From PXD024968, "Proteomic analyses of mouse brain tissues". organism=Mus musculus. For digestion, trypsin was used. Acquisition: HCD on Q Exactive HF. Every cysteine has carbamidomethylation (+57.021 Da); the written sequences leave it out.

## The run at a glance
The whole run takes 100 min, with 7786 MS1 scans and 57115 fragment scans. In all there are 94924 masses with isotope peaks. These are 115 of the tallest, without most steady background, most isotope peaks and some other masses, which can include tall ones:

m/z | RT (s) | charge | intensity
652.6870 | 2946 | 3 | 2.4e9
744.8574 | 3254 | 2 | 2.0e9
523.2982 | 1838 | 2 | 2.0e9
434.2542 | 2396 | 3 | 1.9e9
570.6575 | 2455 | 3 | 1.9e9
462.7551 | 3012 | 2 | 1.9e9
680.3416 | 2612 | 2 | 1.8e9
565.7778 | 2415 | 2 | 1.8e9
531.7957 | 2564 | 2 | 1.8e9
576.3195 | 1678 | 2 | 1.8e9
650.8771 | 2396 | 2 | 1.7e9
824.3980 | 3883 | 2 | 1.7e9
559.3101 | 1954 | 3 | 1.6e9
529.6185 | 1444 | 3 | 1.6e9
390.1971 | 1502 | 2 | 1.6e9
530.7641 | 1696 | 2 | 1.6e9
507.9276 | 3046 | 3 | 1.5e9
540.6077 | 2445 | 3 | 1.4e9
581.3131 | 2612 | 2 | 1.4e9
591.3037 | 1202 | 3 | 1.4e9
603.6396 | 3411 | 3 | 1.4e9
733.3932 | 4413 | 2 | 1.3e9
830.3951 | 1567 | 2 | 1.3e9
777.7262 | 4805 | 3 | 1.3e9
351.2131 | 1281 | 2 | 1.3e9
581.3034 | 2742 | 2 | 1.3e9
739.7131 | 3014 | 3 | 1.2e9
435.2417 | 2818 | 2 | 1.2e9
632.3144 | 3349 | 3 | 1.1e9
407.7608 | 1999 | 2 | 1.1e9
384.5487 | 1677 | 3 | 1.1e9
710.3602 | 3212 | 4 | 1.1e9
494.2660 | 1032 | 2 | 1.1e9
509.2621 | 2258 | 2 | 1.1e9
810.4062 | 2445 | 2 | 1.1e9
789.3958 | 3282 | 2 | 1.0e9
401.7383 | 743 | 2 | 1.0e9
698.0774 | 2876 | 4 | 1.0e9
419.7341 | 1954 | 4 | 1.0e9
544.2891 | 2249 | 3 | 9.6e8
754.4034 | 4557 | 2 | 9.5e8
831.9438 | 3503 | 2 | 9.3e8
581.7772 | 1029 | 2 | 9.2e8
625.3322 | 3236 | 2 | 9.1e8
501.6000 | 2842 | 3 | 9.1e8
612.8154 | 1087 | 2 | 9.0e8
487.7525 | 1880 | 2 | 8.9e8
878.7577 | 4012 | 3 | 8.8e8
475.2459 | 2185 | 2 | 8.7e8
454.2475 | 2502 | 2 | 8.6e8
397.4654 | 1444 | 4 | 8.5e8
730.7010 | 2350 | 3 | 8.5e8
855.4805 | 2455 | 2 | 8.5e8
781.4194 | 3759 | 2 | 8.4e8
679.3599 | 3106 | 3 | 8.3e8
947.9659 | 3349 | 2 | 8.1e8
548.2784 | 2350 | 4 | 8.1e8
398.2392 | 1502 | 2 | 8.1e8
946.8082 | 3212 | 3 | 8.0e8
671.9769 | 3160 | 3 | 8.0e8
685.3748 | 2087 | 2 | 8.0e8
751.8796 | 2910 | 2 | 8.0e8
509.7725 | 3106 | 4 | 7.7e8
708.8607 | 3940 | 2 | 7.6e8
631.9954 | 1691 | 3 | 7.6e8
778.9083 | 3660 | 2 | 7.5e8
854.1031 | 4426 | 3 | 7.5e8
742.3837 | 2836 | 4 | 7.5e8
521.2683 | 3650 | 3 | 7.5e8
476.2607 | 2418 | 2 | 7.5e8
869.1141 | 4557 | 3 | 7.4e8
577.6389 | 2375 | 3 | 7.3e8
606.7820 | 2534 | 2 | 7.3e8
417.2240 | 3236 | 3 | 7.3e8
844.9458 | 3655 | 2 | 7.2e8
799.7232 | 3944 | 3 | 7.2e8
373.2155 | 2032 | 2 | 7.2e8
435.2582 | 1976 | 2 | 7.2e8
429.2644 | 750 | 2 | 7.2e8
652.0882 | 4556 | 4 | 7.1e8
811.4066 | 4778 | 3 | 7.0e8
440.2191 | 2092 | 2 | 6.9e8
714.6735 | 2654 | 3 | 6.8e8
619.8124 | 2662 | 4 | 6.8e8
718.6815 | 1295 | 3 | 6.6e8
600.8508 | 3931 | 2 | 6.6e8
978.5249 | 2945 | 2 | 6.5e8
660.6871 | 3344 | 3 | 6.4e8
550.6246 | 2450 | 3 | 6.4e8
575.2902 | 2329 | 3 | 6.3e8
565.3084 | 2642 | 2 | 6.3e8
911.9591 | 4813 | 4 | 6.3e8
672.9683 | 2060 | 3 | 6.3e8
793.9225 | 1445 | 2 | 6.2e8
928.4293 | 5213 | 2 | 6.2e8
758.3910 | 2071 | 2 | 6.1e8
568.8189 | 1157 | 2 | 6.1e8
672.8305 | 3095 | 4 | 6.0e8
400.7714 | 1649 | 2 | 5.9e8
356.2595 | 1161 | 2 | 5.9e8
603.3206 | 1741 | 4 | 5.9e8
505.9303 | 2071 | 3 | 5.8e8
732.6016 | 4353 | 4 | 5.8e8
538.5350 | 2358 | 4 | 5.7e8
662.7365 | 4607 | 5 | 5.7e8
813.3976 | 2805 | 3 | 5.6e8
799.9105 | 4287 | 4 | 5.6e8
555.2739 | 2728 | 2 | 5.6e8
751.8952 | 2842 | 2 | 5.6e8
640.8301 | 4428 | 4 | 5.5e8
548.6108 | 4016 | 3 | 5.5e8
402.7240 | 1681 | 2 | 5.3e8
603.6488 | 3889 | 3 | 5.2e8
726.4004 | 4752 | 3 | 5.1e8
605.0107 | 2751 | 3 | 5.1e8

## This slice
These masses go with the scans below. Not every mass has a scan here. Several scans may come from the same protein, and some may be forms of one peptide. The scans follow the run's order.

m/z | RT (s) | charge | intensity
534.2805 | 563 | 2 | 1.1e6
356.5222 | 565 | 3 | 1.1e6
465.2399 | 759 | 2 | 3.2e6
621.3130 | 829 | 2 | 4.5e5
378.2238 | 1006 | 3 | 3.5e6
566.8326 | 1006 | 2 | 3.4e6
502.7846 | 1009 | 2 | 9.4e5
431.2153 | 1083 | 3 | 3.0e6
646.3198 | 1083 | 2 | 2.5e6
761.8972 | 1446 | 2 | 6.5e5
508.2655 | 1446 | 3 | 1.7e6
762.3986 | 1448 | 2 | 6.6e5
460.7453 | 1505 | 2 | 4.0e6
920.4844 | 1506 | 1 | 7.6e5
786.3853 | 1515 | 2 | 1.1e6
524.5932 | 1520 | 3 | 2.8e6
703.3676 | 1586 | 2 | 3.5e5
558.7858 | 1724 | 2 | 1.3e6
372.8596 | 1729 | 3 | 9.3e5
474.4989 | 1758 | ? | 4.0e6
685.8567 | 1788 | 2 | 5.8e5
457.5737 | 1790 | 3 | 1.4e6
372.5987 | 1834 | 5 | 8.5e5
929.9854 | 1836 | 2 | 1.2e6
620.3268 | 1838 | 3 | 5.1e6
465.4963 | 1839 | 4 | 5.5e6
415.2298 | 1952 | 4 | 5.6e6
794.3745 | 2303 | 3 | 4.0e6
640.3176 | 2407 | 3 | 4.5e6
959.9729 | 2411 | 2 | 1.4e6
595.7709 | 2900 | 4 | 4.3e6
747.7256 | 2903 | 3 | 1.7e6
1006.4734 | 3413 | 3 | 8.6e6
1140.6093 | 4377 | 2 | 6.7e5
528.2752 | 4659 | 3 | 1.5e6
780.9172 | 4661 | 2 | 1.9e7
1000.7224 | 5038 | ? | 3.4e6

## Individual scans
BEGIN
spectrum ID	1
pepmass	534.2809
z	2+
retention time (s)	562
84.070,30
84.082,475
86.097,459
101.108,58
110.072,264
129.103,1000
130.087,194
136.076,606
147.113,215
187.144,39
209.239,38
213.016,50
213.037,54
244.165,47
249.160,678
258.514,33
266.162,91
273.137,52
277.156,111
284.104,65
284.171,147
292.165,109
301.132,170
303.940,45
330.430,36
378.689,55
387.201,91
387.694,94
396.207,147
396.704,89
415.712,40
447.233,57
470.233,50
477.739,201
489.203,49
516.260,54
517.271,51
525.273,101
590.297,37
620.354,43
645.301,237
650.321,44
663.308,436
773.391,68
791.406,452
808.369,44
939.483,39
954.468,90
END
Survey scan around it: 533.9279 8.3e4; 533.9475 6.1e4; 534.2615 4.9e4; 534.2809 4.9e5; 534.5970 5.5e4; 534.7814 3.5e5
What each peak is: 147.113 -> y1 | 284.171 -> y2 | 447.233 -> y3 | 663.308 -> y5 | 791.406 -> y6 | 396.207 -> y6++ | 954.468 -> y7 | 477.739 -> y7++ | 277.156 -> b2 | 129.103 -> y1-H2O | 130.087 -> y1-NH3 | 266.162 -> y2-H2O | 516.260 -> y4-H2O | 645.301 -> y5-H2O | 773.391 -> y6-H2O | 387.201 -> y6-H2O++ | 387.694 -> y6-NH3++ | 517.271 -> b4-NH3 | 249.160 -> a2 | 525.273 -> p-H2O++ | 273.137 -> int YH-CO | 292.165 -> int YK | 301.132 -> int YH | 84.082 -> K-NH3 immonium | 86.097 -> L/I immonium | 101.108 -> K immonium | 110.072 -> H immonium | 136.076 -> Y immonium
Ranking:
  LYKESYHK, 99%

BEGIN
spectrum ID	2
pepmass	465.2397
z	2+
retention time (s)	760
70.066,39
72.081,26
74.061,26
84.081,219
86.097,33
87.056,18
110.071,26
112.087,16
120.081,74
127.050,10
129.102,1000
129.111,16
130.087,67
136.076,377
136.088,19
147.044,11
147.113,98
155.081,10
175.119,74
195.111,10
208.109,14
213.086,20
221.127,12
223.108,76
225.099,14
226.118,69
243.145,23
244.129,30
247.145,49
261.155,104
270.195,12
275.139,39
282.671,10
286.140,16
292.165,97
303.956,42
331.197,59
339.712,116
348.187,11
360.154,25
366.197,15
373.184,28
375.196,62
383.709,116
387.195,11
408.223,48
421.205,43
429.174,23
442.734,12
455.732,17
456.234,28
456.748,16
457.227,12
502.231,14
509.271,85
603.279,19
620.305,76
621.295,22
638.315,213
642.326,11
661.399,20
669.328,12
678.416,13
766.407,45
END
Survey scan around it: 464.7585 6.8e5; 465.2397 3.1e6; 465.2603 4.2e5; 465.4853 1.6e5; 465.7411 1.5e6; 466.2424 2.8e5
What each peak is: 147.113 -> y1 | 261.155 -> y2 | 408.223 -> y3 | 509.271 -> y4 | 638.315 -> y5 | 766.407 -> y6 | 383.709 -> y6++ | 292.165 -> b2 | 421.205 -> b3 | 669.328 -> b5 | 129.102 -> y1-H2O | 130.087 -> y1-NH3 | 243.145 -> y2-H2O | 244.129 -> y2-NH3 | 620.305 -> y5-H2O | 621.295 -> y5-NH3 | 375.196 -> y6-NH3++ | 275.139 -> b2-NH3 | 456.234 -> p-H2O++ | 74.061 -> T immonium | 84.081 -> K-NH3 immonium | 87.056 -> N immonium | 120.081 -> F immonium | 136.076 -> Y immonium
Ranking:
  YKETFNK, 99%

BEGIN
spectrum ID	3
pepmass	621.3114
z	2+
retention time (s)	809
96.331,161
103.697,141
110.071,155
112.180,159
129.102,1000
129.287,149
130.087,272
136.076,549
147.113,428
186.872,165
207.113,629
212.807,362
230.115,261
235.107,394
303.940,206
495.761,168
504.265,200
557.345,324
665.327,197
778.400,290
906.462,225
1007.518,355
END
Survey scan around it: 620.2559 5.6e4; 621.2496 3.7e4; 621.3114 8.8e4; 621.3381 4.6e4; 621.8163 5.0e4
What each peak is: 147.113 -> y1 | 665.327 -> y5 | 906.462 -> y7 | 1007.518 -> y8 | 504.265 -> y8++ | 235.107 -> b2 | 129.102 -> y1-H2O | 130.087 -> y1-NH3 | 207.113 -> a2 | 230.115 -> int TQ | 136.076 -> Y immonium
Ranking:
  YATQLM(+15.99)NEKK, 99%

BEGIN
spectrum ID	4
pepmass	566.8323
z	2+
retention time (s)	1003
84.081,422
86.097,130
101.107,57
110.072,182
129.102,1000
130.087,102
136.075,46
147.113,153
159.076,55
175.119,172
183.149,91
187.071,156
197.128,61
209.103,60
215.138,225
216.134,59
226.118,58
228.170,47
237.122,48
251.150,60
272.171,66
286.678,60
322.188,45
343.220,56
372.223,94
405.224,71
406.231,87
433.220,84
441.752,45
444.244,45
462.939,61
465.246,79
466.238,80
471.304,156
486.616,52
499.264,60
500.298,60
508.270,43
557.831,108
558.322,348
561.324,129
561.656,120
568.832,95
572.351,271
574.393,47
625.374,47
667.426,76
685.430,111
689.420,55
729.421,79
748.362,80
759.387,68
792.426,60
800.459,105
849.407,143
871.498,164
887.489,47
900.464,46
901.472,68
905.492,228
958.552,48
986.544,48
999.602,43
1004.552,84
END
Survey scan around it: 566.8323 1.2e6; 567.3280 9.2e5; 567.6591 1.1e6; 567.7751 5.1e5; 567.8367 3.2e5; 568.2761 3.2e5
What each peak is: 147.113 -> y1 | 574.393 -> y5 | 689.420 -> y6 | 905.492 -> y8 | 1004.552 -> y9 | 228.170 -> b2 | 444.244 -> b4 | 759.387 -> b7 | 887.489 -> b8 | 986.544 -> b9 | 129.102 -> y1-H2O | 130.087 -> y1-NH3 | 101.107 -> a1 | 958.552 -> a9 | 557.831 -> p-H2O++ | 558.322 -> p-NH3++ | 84.081 -> K-NH3 immonium | 86.097 -> L/I immonium
Ranking:
  KVTDDISKVK, 99%
Probable second peptide in the scan: ELAHIHKADITAKPR (3+, m/z 567.33): 175.119 -> y1 | 272.171 -> y2 | 471.304 -> y4 | 572.351 -> y5 | 685.430 -> y6 | 800.459 -> y7 | 871.498 -> y8

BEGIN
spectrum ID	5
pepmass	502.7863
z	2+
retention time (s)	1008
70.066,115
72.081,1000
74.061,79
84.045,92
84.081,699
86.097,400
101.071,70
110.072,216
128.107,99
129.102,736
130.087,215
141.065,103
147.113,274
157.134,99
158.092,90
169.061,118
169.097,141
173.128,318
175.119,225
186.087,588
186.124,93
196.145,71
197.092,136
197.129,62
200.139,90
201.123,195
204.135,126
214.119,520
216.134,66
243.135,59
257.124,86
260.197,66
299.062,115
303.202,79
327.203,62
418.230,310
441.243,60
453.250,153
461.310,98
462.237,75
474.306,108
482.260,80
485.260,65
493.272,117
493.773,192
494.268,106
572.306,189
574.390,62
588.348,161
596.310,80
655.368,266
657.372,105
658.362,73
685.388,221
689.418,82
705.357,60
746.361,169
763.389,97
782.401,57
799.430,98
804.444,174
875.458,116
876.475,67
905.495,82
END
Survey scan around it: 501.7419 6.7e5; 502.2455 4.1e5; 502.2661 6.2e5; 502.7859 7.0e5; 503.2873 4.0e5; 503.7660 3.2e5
Against scan 4, this peptide measures about 128.09 Da lighter. Recurring here: that scan's y1, y5, y6 and y8.
What each peak is: 147.113 -> y1 | 461.310 -> y4 | 574.390 -> y5 | 689.418 -> y6 | 804.444 -> y7 | 905.495 -> y8 | 453.250 -> y8++ | 201.123 -> b2 | 129.102 -> y1-H2O | 130.087 -> y1-NH3 | 173.128 -> a2 | 493.773 -> p-H2O++ | 494.268 -> p-NH3++ | 72.081 -> V immonium | 74.061 -> T immonium | 84.081 -> K-NH3 immonium | 86.097 -> L/I immonium
Ranking:
  VTDDISKVK, 99%

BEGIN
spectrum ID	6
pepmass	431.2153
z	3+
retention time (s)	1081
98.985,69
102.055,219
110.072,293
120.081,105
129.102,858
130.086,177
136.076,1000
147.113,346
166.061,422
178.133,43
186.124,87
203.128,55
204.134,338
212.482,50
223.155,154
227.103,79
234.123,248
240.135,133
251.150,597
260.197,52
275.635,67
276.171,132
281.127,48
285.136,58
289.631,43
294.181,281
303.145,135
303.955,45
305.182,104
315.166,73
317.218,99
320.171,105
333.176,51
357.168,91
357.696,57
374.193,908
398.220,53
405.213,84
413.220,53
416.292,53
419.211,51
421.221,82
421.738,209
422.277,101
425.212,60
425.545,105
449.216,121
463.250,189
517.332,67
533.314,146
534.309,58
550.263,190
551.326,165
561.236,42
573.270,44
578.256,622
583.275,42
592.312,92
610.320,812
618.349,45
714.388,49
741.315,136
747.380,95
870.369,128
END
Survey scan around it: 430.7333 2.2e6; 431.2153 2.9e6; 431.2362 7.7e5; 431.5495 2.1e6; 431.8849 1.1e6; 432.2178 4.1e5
What each peak is: 147.113 -> y1 | 294.181 -> y2 | 422.277 -> y3 | 551.326 -> y4 | 714.388 -> y5 | 357.696 -> y5++ | 320.171 -> b2 | 449.216 -> b3 | 578.256 -> b4 | 289.631 -> b4++ | 741.315 -> b5 | 870.369 -> b6 | 573.270 -> b8++ | 129.102 -> y1-H2O | 130.086 -> y1-NH3 | 276.171 -> y2-H2O | 203.128 -> y3-NH3++ | 533.314 -> y4-H2O | 303.145 -> b2-NH3 | 561.236 -> b4-NH3 | 421.221 -> a3 | 550.263 -> a4 | 425.212 -> p-H2O+++ | 425.545 -> p-NH3+++ | 405.213 -> int EKF | 102.055 -> E immonium | 120.081 -> F immonium | 136.076 -> Y immonium
Ranking:
  YREEYEKFK, 99%
Probable second peptide in the scan: IHFGTTGK (2+, m/z 430.73): 204.134 -> y2 | 251.150 -> b2 | 305.182 -> y3 | 398.220 -> b3 | 463.250 -> y5 | 610.320 -> y6 | 747.380 -> y7

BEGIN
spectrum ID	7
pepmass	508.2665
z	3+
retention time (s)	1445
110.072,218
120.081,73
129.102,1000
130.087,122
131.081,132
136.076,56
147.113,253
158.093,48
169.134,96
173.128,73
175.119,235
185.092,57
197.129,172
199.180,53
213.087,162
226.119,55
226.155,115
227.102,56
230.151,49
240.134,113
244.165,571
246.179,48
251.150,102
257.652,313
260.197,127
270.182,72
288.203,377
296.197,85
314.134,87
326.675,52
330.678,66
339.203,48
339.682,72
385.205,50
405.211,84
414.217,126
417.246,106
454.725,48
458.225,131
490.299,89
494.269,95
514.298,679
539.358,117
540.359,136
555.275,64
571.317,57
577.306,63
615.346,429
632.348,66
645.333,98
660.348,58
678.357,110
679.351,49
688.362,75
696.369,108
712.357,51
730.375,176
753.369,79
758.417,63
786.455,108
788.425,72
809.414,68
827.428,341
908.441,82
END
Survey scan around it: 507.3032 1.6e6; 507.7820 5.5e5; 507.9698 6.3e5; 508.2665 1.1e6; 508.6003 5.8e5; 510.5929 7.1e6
What each peak is: 175.119 -> y1 | 288.203 -> y2 | 417.246 -> y3 | 514.298 -> y4 | 257.652 -> y4++ | 615.346 -> y5 | 730.375 -> y6 | 827.428 -> y7 | 414.217 -> y7++ | 494.269 -> b4 | 696.369 -> b6 | 908.441 -> b8 | 454.725 -> b8++ | 158.093 -> y1-NH3 | 712.357 -> y6-H2O | 809.414 -> y7-H2O | 405.211 -> y7-H2O++ | 226.119 -> b2-H2O | 227.102 -> b2-NH3 | 339.203 -> b3-H2O | 577.306 -> b5-H2O | 678.357 -> b6-H2O | 339.682 -> b6-H2O++ | 185.092 -> int PD-CO | 213.087 -> int PD | 251.150 -> int IH | 314.134 -> int TPD | 110.072 -> H immonium
Ranking:
  DKIHTTPDTPEIR, 98%

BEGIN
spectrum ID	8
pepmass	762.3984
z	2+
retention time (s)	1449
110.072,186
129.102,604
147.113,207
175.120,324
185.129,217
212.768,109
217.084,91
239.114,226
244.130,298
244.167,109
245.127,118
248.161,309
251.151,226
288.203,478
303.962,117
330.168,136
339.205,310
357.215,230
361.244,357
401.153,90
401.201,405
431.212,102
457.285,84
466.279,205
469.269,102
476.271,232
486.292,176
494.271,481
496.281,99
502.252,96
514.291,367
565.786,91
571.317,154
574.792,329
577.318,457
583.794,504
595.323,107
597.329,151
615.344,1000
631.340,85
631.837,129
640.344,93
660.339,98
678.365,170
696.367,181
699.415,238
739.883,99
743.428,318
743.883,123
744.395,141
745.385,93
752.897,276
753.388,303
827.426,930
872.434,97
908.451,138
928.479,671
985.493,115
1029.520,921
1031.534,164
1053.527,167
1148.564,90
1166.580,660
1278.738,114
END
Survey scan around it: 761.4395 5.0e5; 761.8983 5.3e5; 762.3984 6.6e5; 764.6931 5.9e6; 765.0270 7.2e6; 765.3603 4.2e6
What each peak is: 175.120 -> y1 | 288.203 -> y2 | 514.291 -> y4 | 615.344 -> y5 | 827.426 -> y7 | 928.479 -> y8 | 1029.520 -> y9 | 1166.580 -> y10 | 583.794 -> y10++ | 640.344 -> y11++ | 244.130 -> b2 | 357.215 -> b3 | 494.271 -> b4 | 595.323 -> b5 | 696.367 -> b6 | 908.451 -> b8 | 496.281 -> y4-H2O | 597.329 -> y5-H2O | 1148.564 -> y10-H2O | 574.792 -> y10-H2O++ | 631.340 -> y11-H2O++ | 339.205 -> b3-H2O | 476.271 -> b4-H2O | 577.318 -> b5-H2O | 678.365 -> b6-H2O | 466.279 -> a4 | 752.897 -> p-H2O++ | 753.388 -> p-NH3++ | 239.114 -> int HT | 251.151 -> int IH | 110.072 -> H immonium | 631.837 -> y11-H2O++ isotope
Ranking:
  DKIHTTPDTPEIR selected as M+1, 99%

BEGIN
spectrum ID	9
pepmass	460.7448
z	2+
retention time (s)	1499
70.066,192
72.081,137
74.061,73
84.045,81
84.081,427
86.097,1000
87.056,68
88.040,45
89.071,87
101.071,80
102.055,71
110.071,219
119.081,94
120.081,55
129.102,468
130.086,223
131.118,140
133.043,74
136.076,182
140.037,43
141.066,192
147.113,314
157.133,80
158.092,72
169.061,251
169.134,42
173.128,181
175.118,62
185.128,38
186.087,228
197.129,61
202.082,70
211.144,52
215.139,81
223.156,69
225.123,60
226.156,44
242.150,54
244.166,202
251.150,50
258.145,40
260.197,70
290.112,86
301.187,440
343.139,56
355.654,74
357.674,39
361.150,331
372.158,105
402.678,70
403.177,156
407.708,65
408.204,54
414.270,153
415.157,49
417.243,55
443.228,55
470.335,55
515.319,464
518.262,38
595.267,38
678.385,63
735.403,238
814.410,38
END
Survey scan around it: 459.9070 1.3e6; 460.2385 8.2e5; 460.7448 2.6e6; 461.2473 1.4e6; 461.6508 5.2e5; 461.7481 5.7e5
What each peak is: 147.113 -> y1 | 244.166 -> y2 | 301.187 -> y3 | 414.270 -> y4 | 515.319 -> y5 | 678.385 -> y6 | 735.403 -> y7 | 186.087 -> b2 | 129.102 -> y1-H2O | 130.086 -> y1-NH3 | 226.156 -> y2-H2O | 169.061 -> b2-NH3 | 158.092 -> a2 | 197.129 -> int TL-H2O | 215.139 -> int TL | 70.066 -> P immonium | 74.061 -> T immonium | 84.081 -> K-NH3 immonium | 86.097 -> L/I immonium | 87.056 -> N immonium | 136.076 -> Y immonium
Ranking:
  ANGYTLGPK, 99%

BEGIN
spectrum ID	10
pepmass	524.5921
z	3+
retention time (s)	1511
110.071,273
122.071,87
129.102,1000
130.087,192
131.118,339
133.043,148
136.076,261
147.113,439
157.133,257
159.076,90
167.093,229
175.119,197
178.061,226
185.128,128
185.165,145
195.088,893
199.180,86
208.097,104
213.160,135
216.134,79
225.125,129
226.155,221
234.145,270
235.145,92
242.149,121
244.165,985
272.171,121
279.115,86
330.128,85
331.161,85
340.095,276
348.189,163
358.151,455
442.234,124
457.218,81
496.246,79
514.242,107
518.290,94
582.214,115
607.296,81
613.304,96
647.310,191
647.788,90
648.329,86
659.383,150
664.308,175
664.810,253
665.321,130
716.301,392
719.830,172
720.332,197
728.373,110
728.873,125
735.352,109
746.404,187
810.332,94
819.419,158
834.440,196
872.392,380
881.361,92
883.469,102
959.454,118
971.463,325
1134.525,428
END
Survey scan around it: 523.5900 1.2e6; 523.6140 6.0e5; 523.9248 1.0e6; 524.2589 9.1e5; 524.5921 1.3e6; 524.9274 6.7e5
What each peak is: 147.113 -> y1 | 244.165 -> y2 | 959.454 -> y8 | 195.088 -> b2 | 358.151 -> b3 | 457.218 -> b4 | 514.242 -> b5 | 613.304 -> b6 | 607.296 -> b11++ | 664.810 -> b12++ | 129.102 -> y1-H2O | 130.087 -> y1-NH3 | 226.155 -> y2-H2O | 167.093 -> a2 | 716.301 -> int PTMRDD | 110.071 -> H immonium | 136.076 -> Y immonium
Ranking:
  GHYVGVPTMRDDPK, 99%

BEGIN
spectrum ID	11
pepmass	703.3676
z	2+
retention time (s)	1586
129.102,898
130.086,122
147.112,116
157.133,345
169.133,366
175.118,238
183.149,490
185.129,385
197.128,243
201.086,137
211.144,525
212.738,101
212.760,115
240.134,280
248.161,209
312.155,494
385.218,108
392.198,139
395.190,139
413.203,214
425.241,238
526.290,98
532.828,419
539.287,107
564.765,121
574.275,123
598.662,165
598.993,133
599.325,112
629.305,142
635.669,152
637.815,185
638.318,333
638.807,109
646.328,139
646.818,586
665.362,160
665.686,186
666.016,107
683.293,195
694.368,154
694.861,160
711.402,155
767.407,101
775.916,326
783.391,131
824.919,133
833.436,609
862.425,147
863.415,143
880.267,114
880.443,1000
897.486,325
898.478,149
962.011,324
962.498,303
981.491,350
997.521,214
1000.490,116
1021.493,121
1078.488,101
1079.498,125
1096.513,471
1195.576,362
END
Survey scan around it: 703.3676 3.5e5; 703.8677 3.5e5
What each peak is: 147.112 -> y1 | 248.161 -> y2 | 385.218 -> y3 | 646.328 -> y5 | 783.391 -> y6 | 392.198 -> y6++ | 880.443 -> y7 | 981.491 -> y8 | 1096.513 -> y9 | 1195.576 -> y10 | 646.818 -> y11++ | 211.144 -> b2 | 425.241 -> b4 | 526.290 -> b5 | 1021.493 -> b9 | 129.102 -> y1-H2O | 130.086 -> y1-NH3 | 629.305 -> y5-NH3 | 862.425 -> y7-H2O | 863.415 -> y7-NH3 | 1078.488 -> y9-H2O | 1079.498 -> y9-NH3 | 637.815 -> y11-H2O++ | 638.318 -> y11-NH3++ | 183.149 -> a2 | 694.368 -> p-H2O++ | 694.861 -> p-NH3++ | 169.133 -> int PV-CO | 197.128 -> int PV | 312.155 -> int PVD | 413.203 -> int PVDT
Ranking:
  LPVDTPHFNHTK, 99%

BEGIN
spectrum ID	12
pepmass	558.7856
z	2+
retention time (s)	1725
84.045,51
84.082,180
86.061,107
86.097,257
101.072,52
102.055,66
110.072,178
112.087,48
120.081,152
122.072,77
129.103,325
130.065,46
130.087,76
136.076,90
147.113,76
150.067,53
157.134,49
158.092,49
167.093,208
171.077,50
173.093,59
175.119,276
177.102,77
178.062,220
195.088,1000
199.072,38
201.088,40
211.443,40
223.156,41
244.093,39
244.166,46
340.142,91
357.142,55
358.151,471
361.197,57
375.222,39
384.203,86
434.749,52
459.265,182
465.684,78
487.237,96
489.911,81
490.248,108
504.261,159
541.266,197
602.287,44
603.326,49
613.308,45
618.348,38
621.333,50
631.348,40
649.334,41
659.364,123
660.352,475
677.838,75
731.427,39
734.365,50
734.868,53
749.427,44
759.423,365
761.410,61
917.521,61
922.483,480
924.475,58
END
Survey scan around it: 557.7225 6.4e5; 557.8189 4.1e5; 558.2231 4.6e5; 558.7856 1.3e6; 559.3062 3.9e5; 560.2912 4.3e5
Compared with scan 10, this peptide measures about 455.20 Da lighter. Shared peaks include that scan's b2, b3 and b6. Moved by the same mass: that scan's y8 to 504.261 (y4 here).
What each peak is: 175.119 -> y1 | 504.261 -> y4 | 603.326 -> y5 | 660.352 -> y6 | 759.423 -> y7 | 922.483 -> y8 | 195.088 -> b2 | 358.151 -> b3 | 613.308 -> b6 | 158.092 -> y1-NH3 | 487.237 -> y4-NH3 | 340.142 -> b3-H2O | 167.093 -> a2 | 110.072 -> H immonium | 112.087 -> R-NH3 immonium | 136.076 -> Y immonium
Ranking:
  GHYVGVPTMR, 99%

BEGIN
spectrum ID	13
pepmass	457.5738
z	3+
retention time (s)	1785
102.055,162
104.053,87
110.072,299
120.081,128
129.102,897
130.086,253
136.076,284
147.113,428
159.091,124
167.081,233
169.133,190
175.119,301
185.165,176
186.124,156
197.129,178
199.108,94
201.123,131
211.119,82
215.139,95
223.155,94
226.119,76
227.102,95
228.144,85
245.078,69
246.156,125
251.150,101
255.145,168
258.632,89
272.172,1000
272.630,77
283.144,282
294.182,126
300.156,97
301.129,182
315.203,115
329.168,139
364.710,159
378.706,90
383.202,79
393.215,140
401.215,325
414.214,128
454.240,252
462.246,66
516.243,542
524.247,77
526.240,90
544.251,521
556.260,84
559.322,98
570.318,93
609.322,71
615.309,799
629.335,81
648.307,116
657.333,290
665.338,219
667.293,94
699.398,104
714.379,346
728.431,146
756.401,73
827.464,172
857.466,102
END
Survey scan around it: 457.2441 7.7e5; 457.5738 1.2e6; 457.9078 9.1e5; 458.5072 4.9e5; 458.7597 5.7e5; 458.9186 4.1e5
What each peak is: 175.119 -> y1 | 272.172 -> y2 | 401.215 -> y3 | 516.243 -> y4 | 615.309 -> y5 | 714.379 -> y6 | 827.464 -> y7 | 544.251 -> b4 | 272.630 -> b4++ | 657.333 -> b5 | 329.168 -> b5++ | 756.401 -> b6 | 378.706 -> b6++ | 255.145 -> y2-NH3 | 383.202 -> y3-H2O | 226.119 -> b2-H2O | 227.102 -> b2-NH3 | 526.240 -> b4-H2O | 223.155 -> int HL-CO | 245.078 -> int DE | 251.150 -> int HL | 301.129 -> int YH | 414.214 -> int YHL | 102.055 -> E immonium | 110.072 -> H immonium | 136.076 -> Y immonium
Ranking:
  DKYHLVVDEPR, 99%

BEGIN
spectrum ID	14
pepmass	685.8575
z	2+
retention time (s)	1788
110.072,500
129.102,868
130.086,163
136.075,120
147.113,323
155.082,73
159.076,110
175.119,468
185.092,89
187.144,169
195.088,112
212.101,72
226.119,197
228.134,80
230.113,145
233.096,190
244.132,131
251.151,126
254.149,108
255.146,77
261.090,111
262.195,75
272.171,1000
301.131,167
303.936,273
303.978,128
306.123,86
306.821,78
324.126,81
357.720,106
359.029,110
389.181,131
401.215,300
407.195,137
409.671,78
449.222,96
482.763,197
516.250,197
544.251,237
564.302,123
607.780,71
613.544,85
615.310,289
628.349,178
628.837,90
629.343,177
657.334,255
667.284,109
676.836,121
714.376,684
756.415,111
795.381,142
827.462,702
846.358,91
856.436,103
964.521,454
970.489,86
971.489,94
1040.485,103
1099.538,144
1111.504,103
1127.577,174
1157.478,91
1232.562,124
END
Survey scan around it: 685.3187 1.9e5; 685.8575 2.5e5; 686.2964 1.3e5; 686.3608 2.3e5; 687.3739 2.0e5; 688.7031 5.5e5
The same neutral mass as scan 13, in a different charge state and at about the same time. Shared peaks include scan 13's b6, y1, y2, y3, y4, y5, y6 and y7.
What each peak is: 175.119 -> y1 | 272.171 -> y2 | 401.215 -> y3 | 516.250 -> y4 | 615.310 -> y5 | 714.376 -> y6 | 827.462 -> y7 | 964.521 -> y8 | 482.763 -> y8++ | 1127.577 -> y9 | 564.302 -> y9++ | 628.349 -> y10++ | 244.132 -> b2 | 407.195 -> b3 | 544.251 -> b4 | 657.334 -> b5 | 756.415 -> b6 | 970.489 -> b8 | 1099.538 -> b9 | 255.146 -> y2-NH3 | 226.119 -> b2-H2O | 389.181 -> b3-H2O | 629.343 -> a5 | 251.151 -> int HL | 301.131 -> int YH | 110.072 -> H immonium | 136.075 -> Y immonium | 971.489 -> b8 isotope
Ranking:
  DKYHLVVDEPR, 99%

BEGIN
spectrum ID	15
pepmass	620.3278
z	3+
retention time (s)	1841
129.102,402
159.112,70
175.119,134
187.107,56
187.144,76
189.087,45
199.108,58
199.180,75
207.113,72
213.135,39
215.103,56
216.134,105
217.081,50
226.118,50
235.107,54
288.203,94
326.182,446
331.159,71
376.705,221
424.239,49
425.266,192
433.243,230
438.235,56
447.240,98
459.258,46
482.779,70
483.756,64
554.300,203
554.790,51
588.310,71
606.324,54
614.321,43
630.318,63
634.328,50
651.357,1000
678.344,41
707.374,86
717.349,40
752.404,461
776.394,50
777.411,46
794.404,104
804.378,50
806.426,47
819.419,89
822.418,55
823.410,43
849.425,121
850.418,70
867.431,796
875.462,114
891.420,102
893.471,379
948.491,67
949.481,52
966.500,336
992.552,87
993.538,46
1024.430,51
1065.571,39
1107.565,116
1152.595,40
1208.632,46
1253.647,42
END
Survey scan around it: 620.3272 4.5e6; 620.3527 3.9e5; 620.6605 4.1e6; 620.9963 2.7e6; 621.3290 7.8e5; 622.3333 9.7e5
What each peak is: 175.119 -> y1 | 288.203 -> y2 | 425.266 -> y3 | 213.135 -> y3++ | 554.300 -> y4 | 651.357 -> y5 | 326.182 -> y5++ | 752.404 -> y6 | 376.705 -> y6++ | 867.431 -> y7 | 966.500 -> y8 | 483.756 -> y8++ | 1065.571 -> y9 | 1152.595 -> y10 | 1253.647 -> y11 | 822.418 -> y14++ | 216.134 -> b2 | 331.159 -> b3 | 459.258 -> b4 | 606.324 -> b5 | 707.374 -> b6 | 794.404 -> b7 | 893.471 -> b8 | 447.240 -> b8++ | 1107.565 -> b10 | 634.328 -> y5-NH3 | 849.425 -> y7-H2O | 948.491 -> y8-H2O | 949.481 -> y8-NH3 | 199.108 -> b2-NH3 | 588.310 -> b5-H2O | 776.394 -> b7-H2O | 875.462 -> b8-H2O | 438.235 -> b8-H2O++ | 614.321 -> p-H2O+++ | 159.112 -> int SV-CO | 187.107 -> int SV | 189.087 -> int TS | 215.103 -> int VD | 217.081 -> int DT
Ranking:
  SKDKFTSVVDTPEHLR, 98%

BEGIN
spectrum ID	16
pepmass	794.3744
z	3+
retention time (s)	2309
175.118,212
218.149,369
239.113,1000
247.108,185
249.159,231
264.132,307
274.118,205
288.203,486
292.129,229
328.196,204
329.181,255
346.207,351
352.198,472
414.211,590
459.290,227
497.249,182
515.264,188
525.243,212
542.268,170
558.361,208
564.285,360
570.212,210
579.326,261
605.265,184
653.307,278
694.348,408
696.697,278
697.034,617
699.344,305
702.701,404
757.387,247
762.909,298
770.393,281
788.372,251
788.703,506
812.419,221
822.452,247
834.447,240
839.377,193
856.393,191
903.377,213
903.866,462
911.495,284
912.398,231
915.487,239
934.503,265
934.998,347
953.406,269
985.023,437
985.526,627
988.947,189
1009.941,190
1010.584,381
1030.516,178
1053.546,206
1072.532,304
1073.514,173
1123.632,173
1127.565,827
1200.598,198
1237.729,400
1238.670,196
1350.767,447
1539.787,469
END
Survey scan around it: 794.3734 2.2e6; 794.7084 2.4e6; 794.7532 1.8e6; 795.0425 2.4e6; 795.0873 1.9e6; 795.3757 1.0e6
What each peak is: 218.149 -> y2 | 346.207 -> y3 | 459.290 -> y4 | 558.361 -> y5 | 915.487 -> y8 | 1030.516 -> y9 | 1127.565 -> y10 | 564.285 -> y10++ | 988.947 -> y16++ | 292.129 -> b2 | 542.268 -> b4 | 329.181 -> y3-NH3 | 328.196 -> y6-H2O++ | 770.393 -> y7-NH3 | 274.118 -> b2-H2O | 525.243 -> b4-NH3 | 653.307 -> b5-NH3 | 839.377 -> b6-NH3 | 903.377 -> b14-H2O++ | 903.866 -> b14-NH3++ | 953.406 -> b15-NH3++ | 1009.941 -> b16-NH3++ | 264.132 -> a2 | 788.372 -> p-H2O+++ | 788.703 -> p-NH3+++ | 570.212 -> int PDQND
Ranking:
  QYLHQWTCHPDQNDVIQAK, 99%
Probable second peptide in the scan: IYHTSIKPLEQSYKYNELR (3+, m/z 794.75): 175.118 -> y1 | 288.203 -> y2 | 414.211 -> b3 | 694.348 -> y5 | 1072.532 -> y8 | 1200.598 -> y9

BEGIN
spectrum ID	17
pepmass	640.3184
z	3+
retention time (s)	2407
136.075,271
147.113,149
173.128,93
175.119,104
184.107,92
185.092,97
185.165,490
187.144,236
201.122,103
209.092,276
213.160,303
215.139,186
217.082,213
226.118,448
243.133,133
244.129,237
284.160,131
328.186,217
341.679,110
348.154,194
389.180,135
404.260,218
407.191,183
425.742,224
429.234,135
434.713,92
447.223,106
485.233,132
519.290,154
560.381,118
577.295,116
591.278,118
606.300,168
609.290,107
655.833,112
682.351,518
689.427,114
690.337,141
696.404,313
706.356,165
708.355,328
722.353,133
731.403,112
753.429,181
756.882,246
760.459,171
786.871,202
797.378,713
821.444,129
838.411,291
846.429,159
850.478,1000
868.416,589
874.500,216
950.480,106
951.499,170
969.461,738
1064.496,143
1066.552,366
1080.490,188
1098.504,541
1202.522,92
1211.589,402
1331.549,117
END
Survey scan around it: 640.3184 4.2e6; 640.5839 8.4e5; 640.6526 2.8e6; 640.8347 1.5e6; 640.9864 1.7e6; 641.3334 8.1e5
What each peak is: 147.113 -> y1 | 404.260 -> y3 | 519.290 -> y4 | 682.351 -> y5 | 341.679 -> y5++ | 797.378 -> y6 | 868.416 -> y7 | 434.713 -> y7++ | 969.461 -> y8 | 485.233 -> y8++ | 1098.504 -> y9 | 1211.589 -> y10 | 606.300 -> y10++ | 655.833 -> y11++ | 706.356 -> y12++ | 756.882 -> y13++ | 838.411 -> y14++ | 244.129 -> b2 | 407.191 -> b3 | 609.290 -> b5 | 708.355 -> b6 | 821.444 -> b7 | 950.480 -> b8 | 1080.490 -> y9-H2O | 226.118 -> b2-H2O | 389.180 -> b3-H2O | 591.278 -> b5-H2O | 173.128 -> int TV-CO | 201.122 -> int TV | 215.139 -> int LE-CO | 243.133 -> int LE | 136.075 -> Y immonium
Ranking:
  DKYTTVLETADYDRTK, 99%
Probable second peptide in the scan: VLDTPGPPQNLK (2+, m/z 639.86): 213.160 -> b2 | 328.186 -> b3 | 429.234 -> b4 | 696.404 -> y6 | 753.429 -> y7 | 850.478 -> y8 | 1066.552 -> y10

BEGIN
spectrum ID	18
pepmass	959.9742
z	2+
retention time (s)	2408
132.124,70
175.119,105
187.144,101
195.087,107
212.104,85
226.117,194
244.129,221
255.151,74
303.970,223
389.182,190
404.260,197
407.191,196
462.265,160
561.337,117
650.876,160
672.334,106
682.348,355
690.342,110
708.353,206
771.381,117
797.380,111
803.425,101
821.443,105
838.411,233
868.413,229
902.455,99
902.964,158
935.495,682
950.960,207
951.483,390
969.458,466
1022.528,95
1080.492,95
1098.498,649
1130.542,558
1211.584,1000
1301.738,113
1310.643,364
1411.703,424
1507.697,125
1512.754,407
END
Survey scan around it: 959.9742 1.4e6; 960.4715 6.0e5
Same neutral mass as scan 17, in a different charge state and at about the same time. Recurring here: scan 17's y3, y5, y6, y7, y8, y9, y10 and y14++.
What each peak is: 404.260 -> y3 | 682.348 -> y5 | 797.380 -> y6 | 868.413 -> y7 | 969.458 -> y8 | 1098.498 -> y9 | 1211.584 -> y10 | 1310.643 -> y11 | 1411.703 -> y12 | 1512.754 -> y13 | 838.411 -> y14++ | 902.455 -> y15++ | 244.129 -> b2 | 407.191 -> b3 | 708.353 -> b6 | 821.443 -> b7 | 1080.492 -> y9-H2O | 226.117 -> b2-H2O | 389.182 -> b3-H2O | 690.342 -> b6-H2O | 803.425 -> b7-H2O | 950.960 -> p-H2O++ | 902.964 -> y15++ isotope
Ranking:
  DKYTTVLETADYDRTK, 99%

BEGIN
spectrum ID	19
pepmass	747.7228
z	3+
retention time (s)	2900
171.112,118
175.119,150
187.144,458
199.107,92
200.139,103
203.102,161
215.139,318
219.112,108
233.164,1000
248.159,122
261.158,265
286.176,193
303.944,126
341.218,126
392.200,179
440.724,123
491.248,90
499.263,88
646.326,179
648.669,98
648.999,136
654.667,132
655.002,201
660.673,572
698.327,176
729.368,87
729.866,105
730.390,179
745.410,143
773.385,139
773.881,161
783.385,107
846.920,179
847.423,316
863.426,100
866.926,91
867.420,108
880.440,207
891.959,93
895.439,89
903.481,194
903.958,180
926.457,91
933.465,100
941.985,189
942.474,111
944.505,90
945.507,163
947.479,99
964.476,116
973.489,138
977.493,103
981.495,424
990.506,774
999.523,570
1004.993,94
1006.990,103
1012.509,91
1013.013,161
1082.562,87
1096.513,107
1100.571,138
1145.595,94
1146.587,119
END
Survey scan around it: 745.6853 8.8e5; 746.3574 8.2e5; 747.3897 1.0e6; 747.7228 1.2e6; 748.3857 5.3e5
What each peak is: 248.159 -> y2 | 499.263 -> y4 | 646.326 -> y5 | 783.385 -> y6 | 392.200 -> y6++ | 880.440 -> y7 | 440.724 -> y7++ | 981.495 -> y8 | 491.248 -> y8++ | 1096.513 -> y9 | 941.985 -> y16++ | 990.506 -> y17++ | 660.673 -> y17+++ | 261.158 -> b2 | 863.426 -> y7-NH3 | 964.476 -> y8-NH3 | 933.465 -> y16-NH3++ | 233.164 -> a2
Ranking:
  FLPTGYRLPVDTPHFNHTK selected as M+1, 90%

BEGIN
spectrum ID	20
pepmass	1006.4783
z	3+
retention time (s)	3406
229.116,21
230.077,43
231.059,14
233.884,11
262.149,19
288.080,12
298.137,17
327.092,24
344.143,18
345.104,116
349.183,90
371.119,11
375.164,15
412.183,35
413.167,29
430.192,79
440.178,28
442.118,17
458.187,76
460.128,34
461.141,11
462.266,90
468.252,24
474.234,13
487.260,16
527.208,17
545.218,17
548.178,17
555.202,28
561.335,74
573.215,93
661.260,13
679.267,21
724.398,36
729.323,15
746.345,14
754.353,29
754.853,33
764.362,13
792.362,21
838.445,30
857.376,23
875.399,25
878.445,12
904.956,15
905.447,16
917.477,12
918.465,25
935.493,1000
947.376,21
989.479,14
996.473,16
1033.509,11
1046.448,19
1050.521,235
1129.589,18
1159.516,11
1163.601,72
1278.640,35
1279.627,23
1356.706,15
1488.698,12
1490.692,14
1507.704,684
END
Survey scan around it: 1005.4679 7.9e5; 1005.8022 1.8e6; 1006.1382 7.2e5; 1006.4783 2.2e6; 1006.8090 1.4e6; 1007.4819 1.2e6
What each peak is: 1129.589 -> y11 | 1356.706 -> y14 | 729.323 -> b7 | 857.376 -> b9
Ranking:
  VGDSPCIGAGGYADNNLGAVSTTGHGESILK, 35%

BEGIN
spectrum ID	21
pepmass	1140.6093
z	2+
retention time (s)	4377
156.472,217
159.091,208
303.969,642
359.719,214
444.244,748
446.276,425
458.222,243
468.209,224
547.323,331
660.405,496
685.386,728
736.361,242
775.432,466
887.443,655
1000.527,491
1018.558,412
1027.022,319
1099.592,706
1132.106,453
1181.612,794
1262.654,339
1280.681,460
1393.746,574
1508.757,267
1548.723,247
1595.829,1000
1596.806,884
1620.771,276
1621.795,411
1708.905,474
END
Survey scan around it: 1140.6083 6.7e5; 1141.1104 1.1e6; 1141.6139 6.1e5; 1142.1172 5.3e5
What each peak is: 446.276 -> y3 | 547.323 -> y4 | 660.405 -> y5 | 775.432 -> y6 | 1018.558 -> y8 | 1181.612 -> y9 | 1280.681 -> y10 | 1595.829 -> y13 | 1708.905 -> y14 | 1027.022 -> y17++ | 444.244 -> b4 | 685.386 -> b6 | 887.443 -> b8 | 1000.527 -> b9 | 1099.592 -> b10 | 1262.654 -> b11 | 458.222 -> int TDQI | 159.091 -> W immonium
Ranking:
  KVTDQISDIVYKDDLTWLK, 99%

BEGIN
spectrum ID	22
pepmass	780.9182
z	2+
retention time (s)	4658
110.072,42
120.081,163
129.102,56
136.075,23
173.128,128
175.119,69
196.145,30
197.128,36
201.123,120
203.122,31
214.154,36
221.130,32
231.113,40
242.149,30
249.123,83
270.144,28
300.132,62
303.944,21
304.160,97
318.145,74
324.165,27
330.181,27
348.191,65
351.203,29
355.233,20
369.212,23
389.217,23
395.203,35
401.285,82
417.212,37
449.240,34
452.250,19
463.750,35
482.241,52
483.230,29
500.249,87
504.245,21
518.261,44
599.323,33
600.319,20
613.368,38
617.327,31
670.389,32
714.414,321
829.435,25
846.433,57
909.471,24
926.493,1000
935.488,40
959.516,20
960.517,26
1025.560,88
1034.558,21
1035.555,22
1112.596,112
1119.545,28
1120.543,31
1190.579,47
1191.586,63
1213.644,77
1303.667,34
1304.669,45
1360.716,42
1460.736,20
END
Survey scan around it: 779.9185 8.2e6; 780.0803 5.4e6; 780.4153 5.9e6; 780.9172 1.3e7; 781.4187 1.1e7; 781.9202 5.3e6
What each peak is: 175.119 -> y1 | 401.285 -> y3 | 613.368 -> y5 | 714.414 -> y6 | 829.435 -> y7 | 926.493 -> y8 | 463.750 -> y8++ | 1025.560 -> y9 | 1112.596 -> y10 | 1213.644 -> y11 | 1360.716 -> y12 | 201.123 -> b2 | 348.191 -> b3 | 449.240 -> b4 | 909.471 -> y8-NH3 | 330.181 -> b3-H2O | 518.261 -> b5-H2O | 617.327 -> b6-H2O | 173.128 -> a2 | 197.128 -> int VP | 221.130 -> int FT-CO | 231.113 -> int FT-H2O | 249.123 -> int FT | 120.081 -> F immonium
Ranking:
  SIFTSVPDTPDLLR, 99%

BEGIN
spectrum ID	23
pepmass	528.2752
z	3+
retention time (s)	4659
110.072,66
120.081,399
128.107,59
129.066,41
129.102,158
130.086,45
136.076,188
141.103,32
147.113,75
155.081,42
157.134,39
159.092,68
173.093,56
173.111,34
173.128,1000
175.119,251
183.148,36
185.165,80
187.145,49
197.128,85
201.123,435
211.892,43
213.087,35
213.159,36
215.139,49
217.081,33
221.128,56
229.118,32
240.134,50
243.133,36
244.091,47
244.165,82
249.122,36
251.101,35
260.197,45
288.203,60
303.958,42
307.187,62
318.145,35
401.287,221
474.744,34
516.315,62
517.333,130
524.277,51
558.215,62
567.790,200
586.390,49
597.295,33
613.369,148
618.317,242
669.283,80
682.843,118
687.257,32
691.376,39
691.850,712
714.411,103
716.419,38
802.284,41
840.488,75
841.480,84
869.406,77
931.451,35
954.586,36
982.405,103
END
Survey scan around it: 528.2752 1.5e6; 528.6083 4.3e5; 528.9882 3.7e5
Relative to scan 22, this peptide measures about 21.98 Da heavier. Shared peaks include scan 22's b2, y1, y3, y5 and y6. Shifted by that mass, divided by the ion's charge: that scan's y8++ to 474.744.
What each peak is: 175.119 -> y1 | 288.203 -> y2 | 401.287 -> y3 | 516.315 -> y4 | 613.369 -> y5 | 307.187 -> y5++ | 714.411 -> y6 | 474.744 -> y8++ | 524.277 -> y9++ | 567.790 -> y10++ | 618.317 -> y11++ | 691.850 -> y12++ | 201.123 -> b2 | 869.406 -> b8 | 931.451 -> y8-NH3 | 682.843 -> y12-H2O++ | 173.128 -> a2 | 197.128 -> int VP | 213.087 -> int PD | 221.128 -> int FT-CO | 229.118 -> int DL | 249.122 -> int FT | 120.081 -> F immonium
Ranking:
  SIFTSVPDTPDLLR, carrying a sodium ion in place of a proton (+21.982 Da) at an undetermined site, 90%

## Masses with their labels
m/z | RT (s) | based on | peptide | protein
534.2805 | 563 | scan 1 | LYKESYHK | Neb
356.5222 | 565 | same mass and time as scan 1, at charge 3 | LYKESYHK | Neb
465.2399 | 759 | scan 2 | YKETFNK | Neb
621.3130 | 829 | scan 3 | YATQLM(+15.99)NEKK | Neb
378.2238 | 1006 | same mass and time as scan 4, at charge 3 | KVTDDISKVK | Neb
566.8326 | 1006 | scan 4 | KVTDDISKVK | Neb
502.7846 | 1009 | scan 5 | VTDDISKVK | Neb
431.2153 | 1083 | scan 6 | YREEYEKFK | Neb
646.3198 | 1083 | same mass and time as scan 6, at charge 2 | YREEYEKFK | Neb
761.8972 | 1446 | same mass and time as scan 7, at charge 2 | DKIHTTPDTPEIR | Neb
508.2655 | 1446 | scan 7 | DKIHTTPDTPEIR | Neb
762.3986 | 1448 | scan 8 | DKIHTTPDTPEIR selected as M+1 | Neb
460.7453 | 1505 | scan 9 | ANGYTLGPK | Neb
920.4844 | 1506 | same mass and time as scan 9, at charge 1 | ANGYTLGPK | Neb
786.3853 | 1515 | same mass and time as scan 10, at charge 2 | GHYVGVPTMRDDPK | Neb
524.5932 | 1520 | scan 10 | GHYVGVPTMRDDPK | Neb
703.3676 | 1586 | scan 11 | LPVDTPHFNHTK | Neb
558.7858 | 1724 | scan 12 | GHYVGVPTMR | Neb
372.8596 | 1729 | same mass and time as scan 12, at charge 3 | GHYVGVPTMR | Neb
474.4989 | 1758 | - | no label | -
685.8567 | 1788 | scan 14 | DKYHLVVDEPR | Neb
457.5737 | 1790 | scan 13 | DKYHLVVDEPR | Neb
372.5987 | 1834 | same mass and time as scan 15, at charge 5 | SKDKFTSVVDTPEHLR | Neb
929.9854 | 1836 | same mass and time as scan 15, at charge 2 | SKDKFTSVVDTPEHLR | Neb
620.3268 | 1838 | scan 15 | SKDKFTSVVDTPEHLR | Neb
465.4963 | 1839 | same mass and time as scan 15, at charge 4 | SKDKFTSVVDTPEHLR | Neb
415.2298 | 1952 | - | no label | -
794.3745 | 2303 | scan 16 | QYLHQWTCHPDQNDVIQAK | Neb
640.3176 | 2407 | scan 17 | DKYTTVLETADYDRTK | Neb
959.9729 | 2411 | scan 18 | DKYTTVLETADYDRTK | Neb
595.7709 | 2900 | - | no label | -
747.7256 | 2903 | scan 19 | FLPTGYRLPVDTPHFNHTK selected as M+1 | Neb
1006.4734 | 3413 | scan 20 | VGDSPCIGAGGYADNNLGAVSTTGHGESILK (only a guess) | -
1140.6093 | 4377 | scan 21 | KVTDQISDIVYKDDLTWLK | Neb
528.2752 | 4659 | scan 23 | SIFTSVPDTPDLLR plus a sodium ion in place of a proton (+21.982 Da), site not determined | Neb
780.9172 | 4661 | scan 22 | SIFTSVPDTPDLLR | Neb
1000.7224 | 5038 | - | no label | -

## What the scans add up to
- Scans 1, 2, 3, 4, 5, 6, 7, 8, 9, 10, 11, 12, 13, 14, 15, 16, 17, 18, 19, 21, 22 and 23: 18 peptides of Nebulin (Neb, A0A571BF58). These scans cover residues 4983-4996, 5011-5018, 5049-5067, 5148-5154, 5402-5417, 5464-5472, 5558-5576, 5680-5698, 5718-5726, 5754-5766, 5894-5907, 6015-6024, 6120-6129, 6139-6149 and 6207-6222 of its 7523 residues.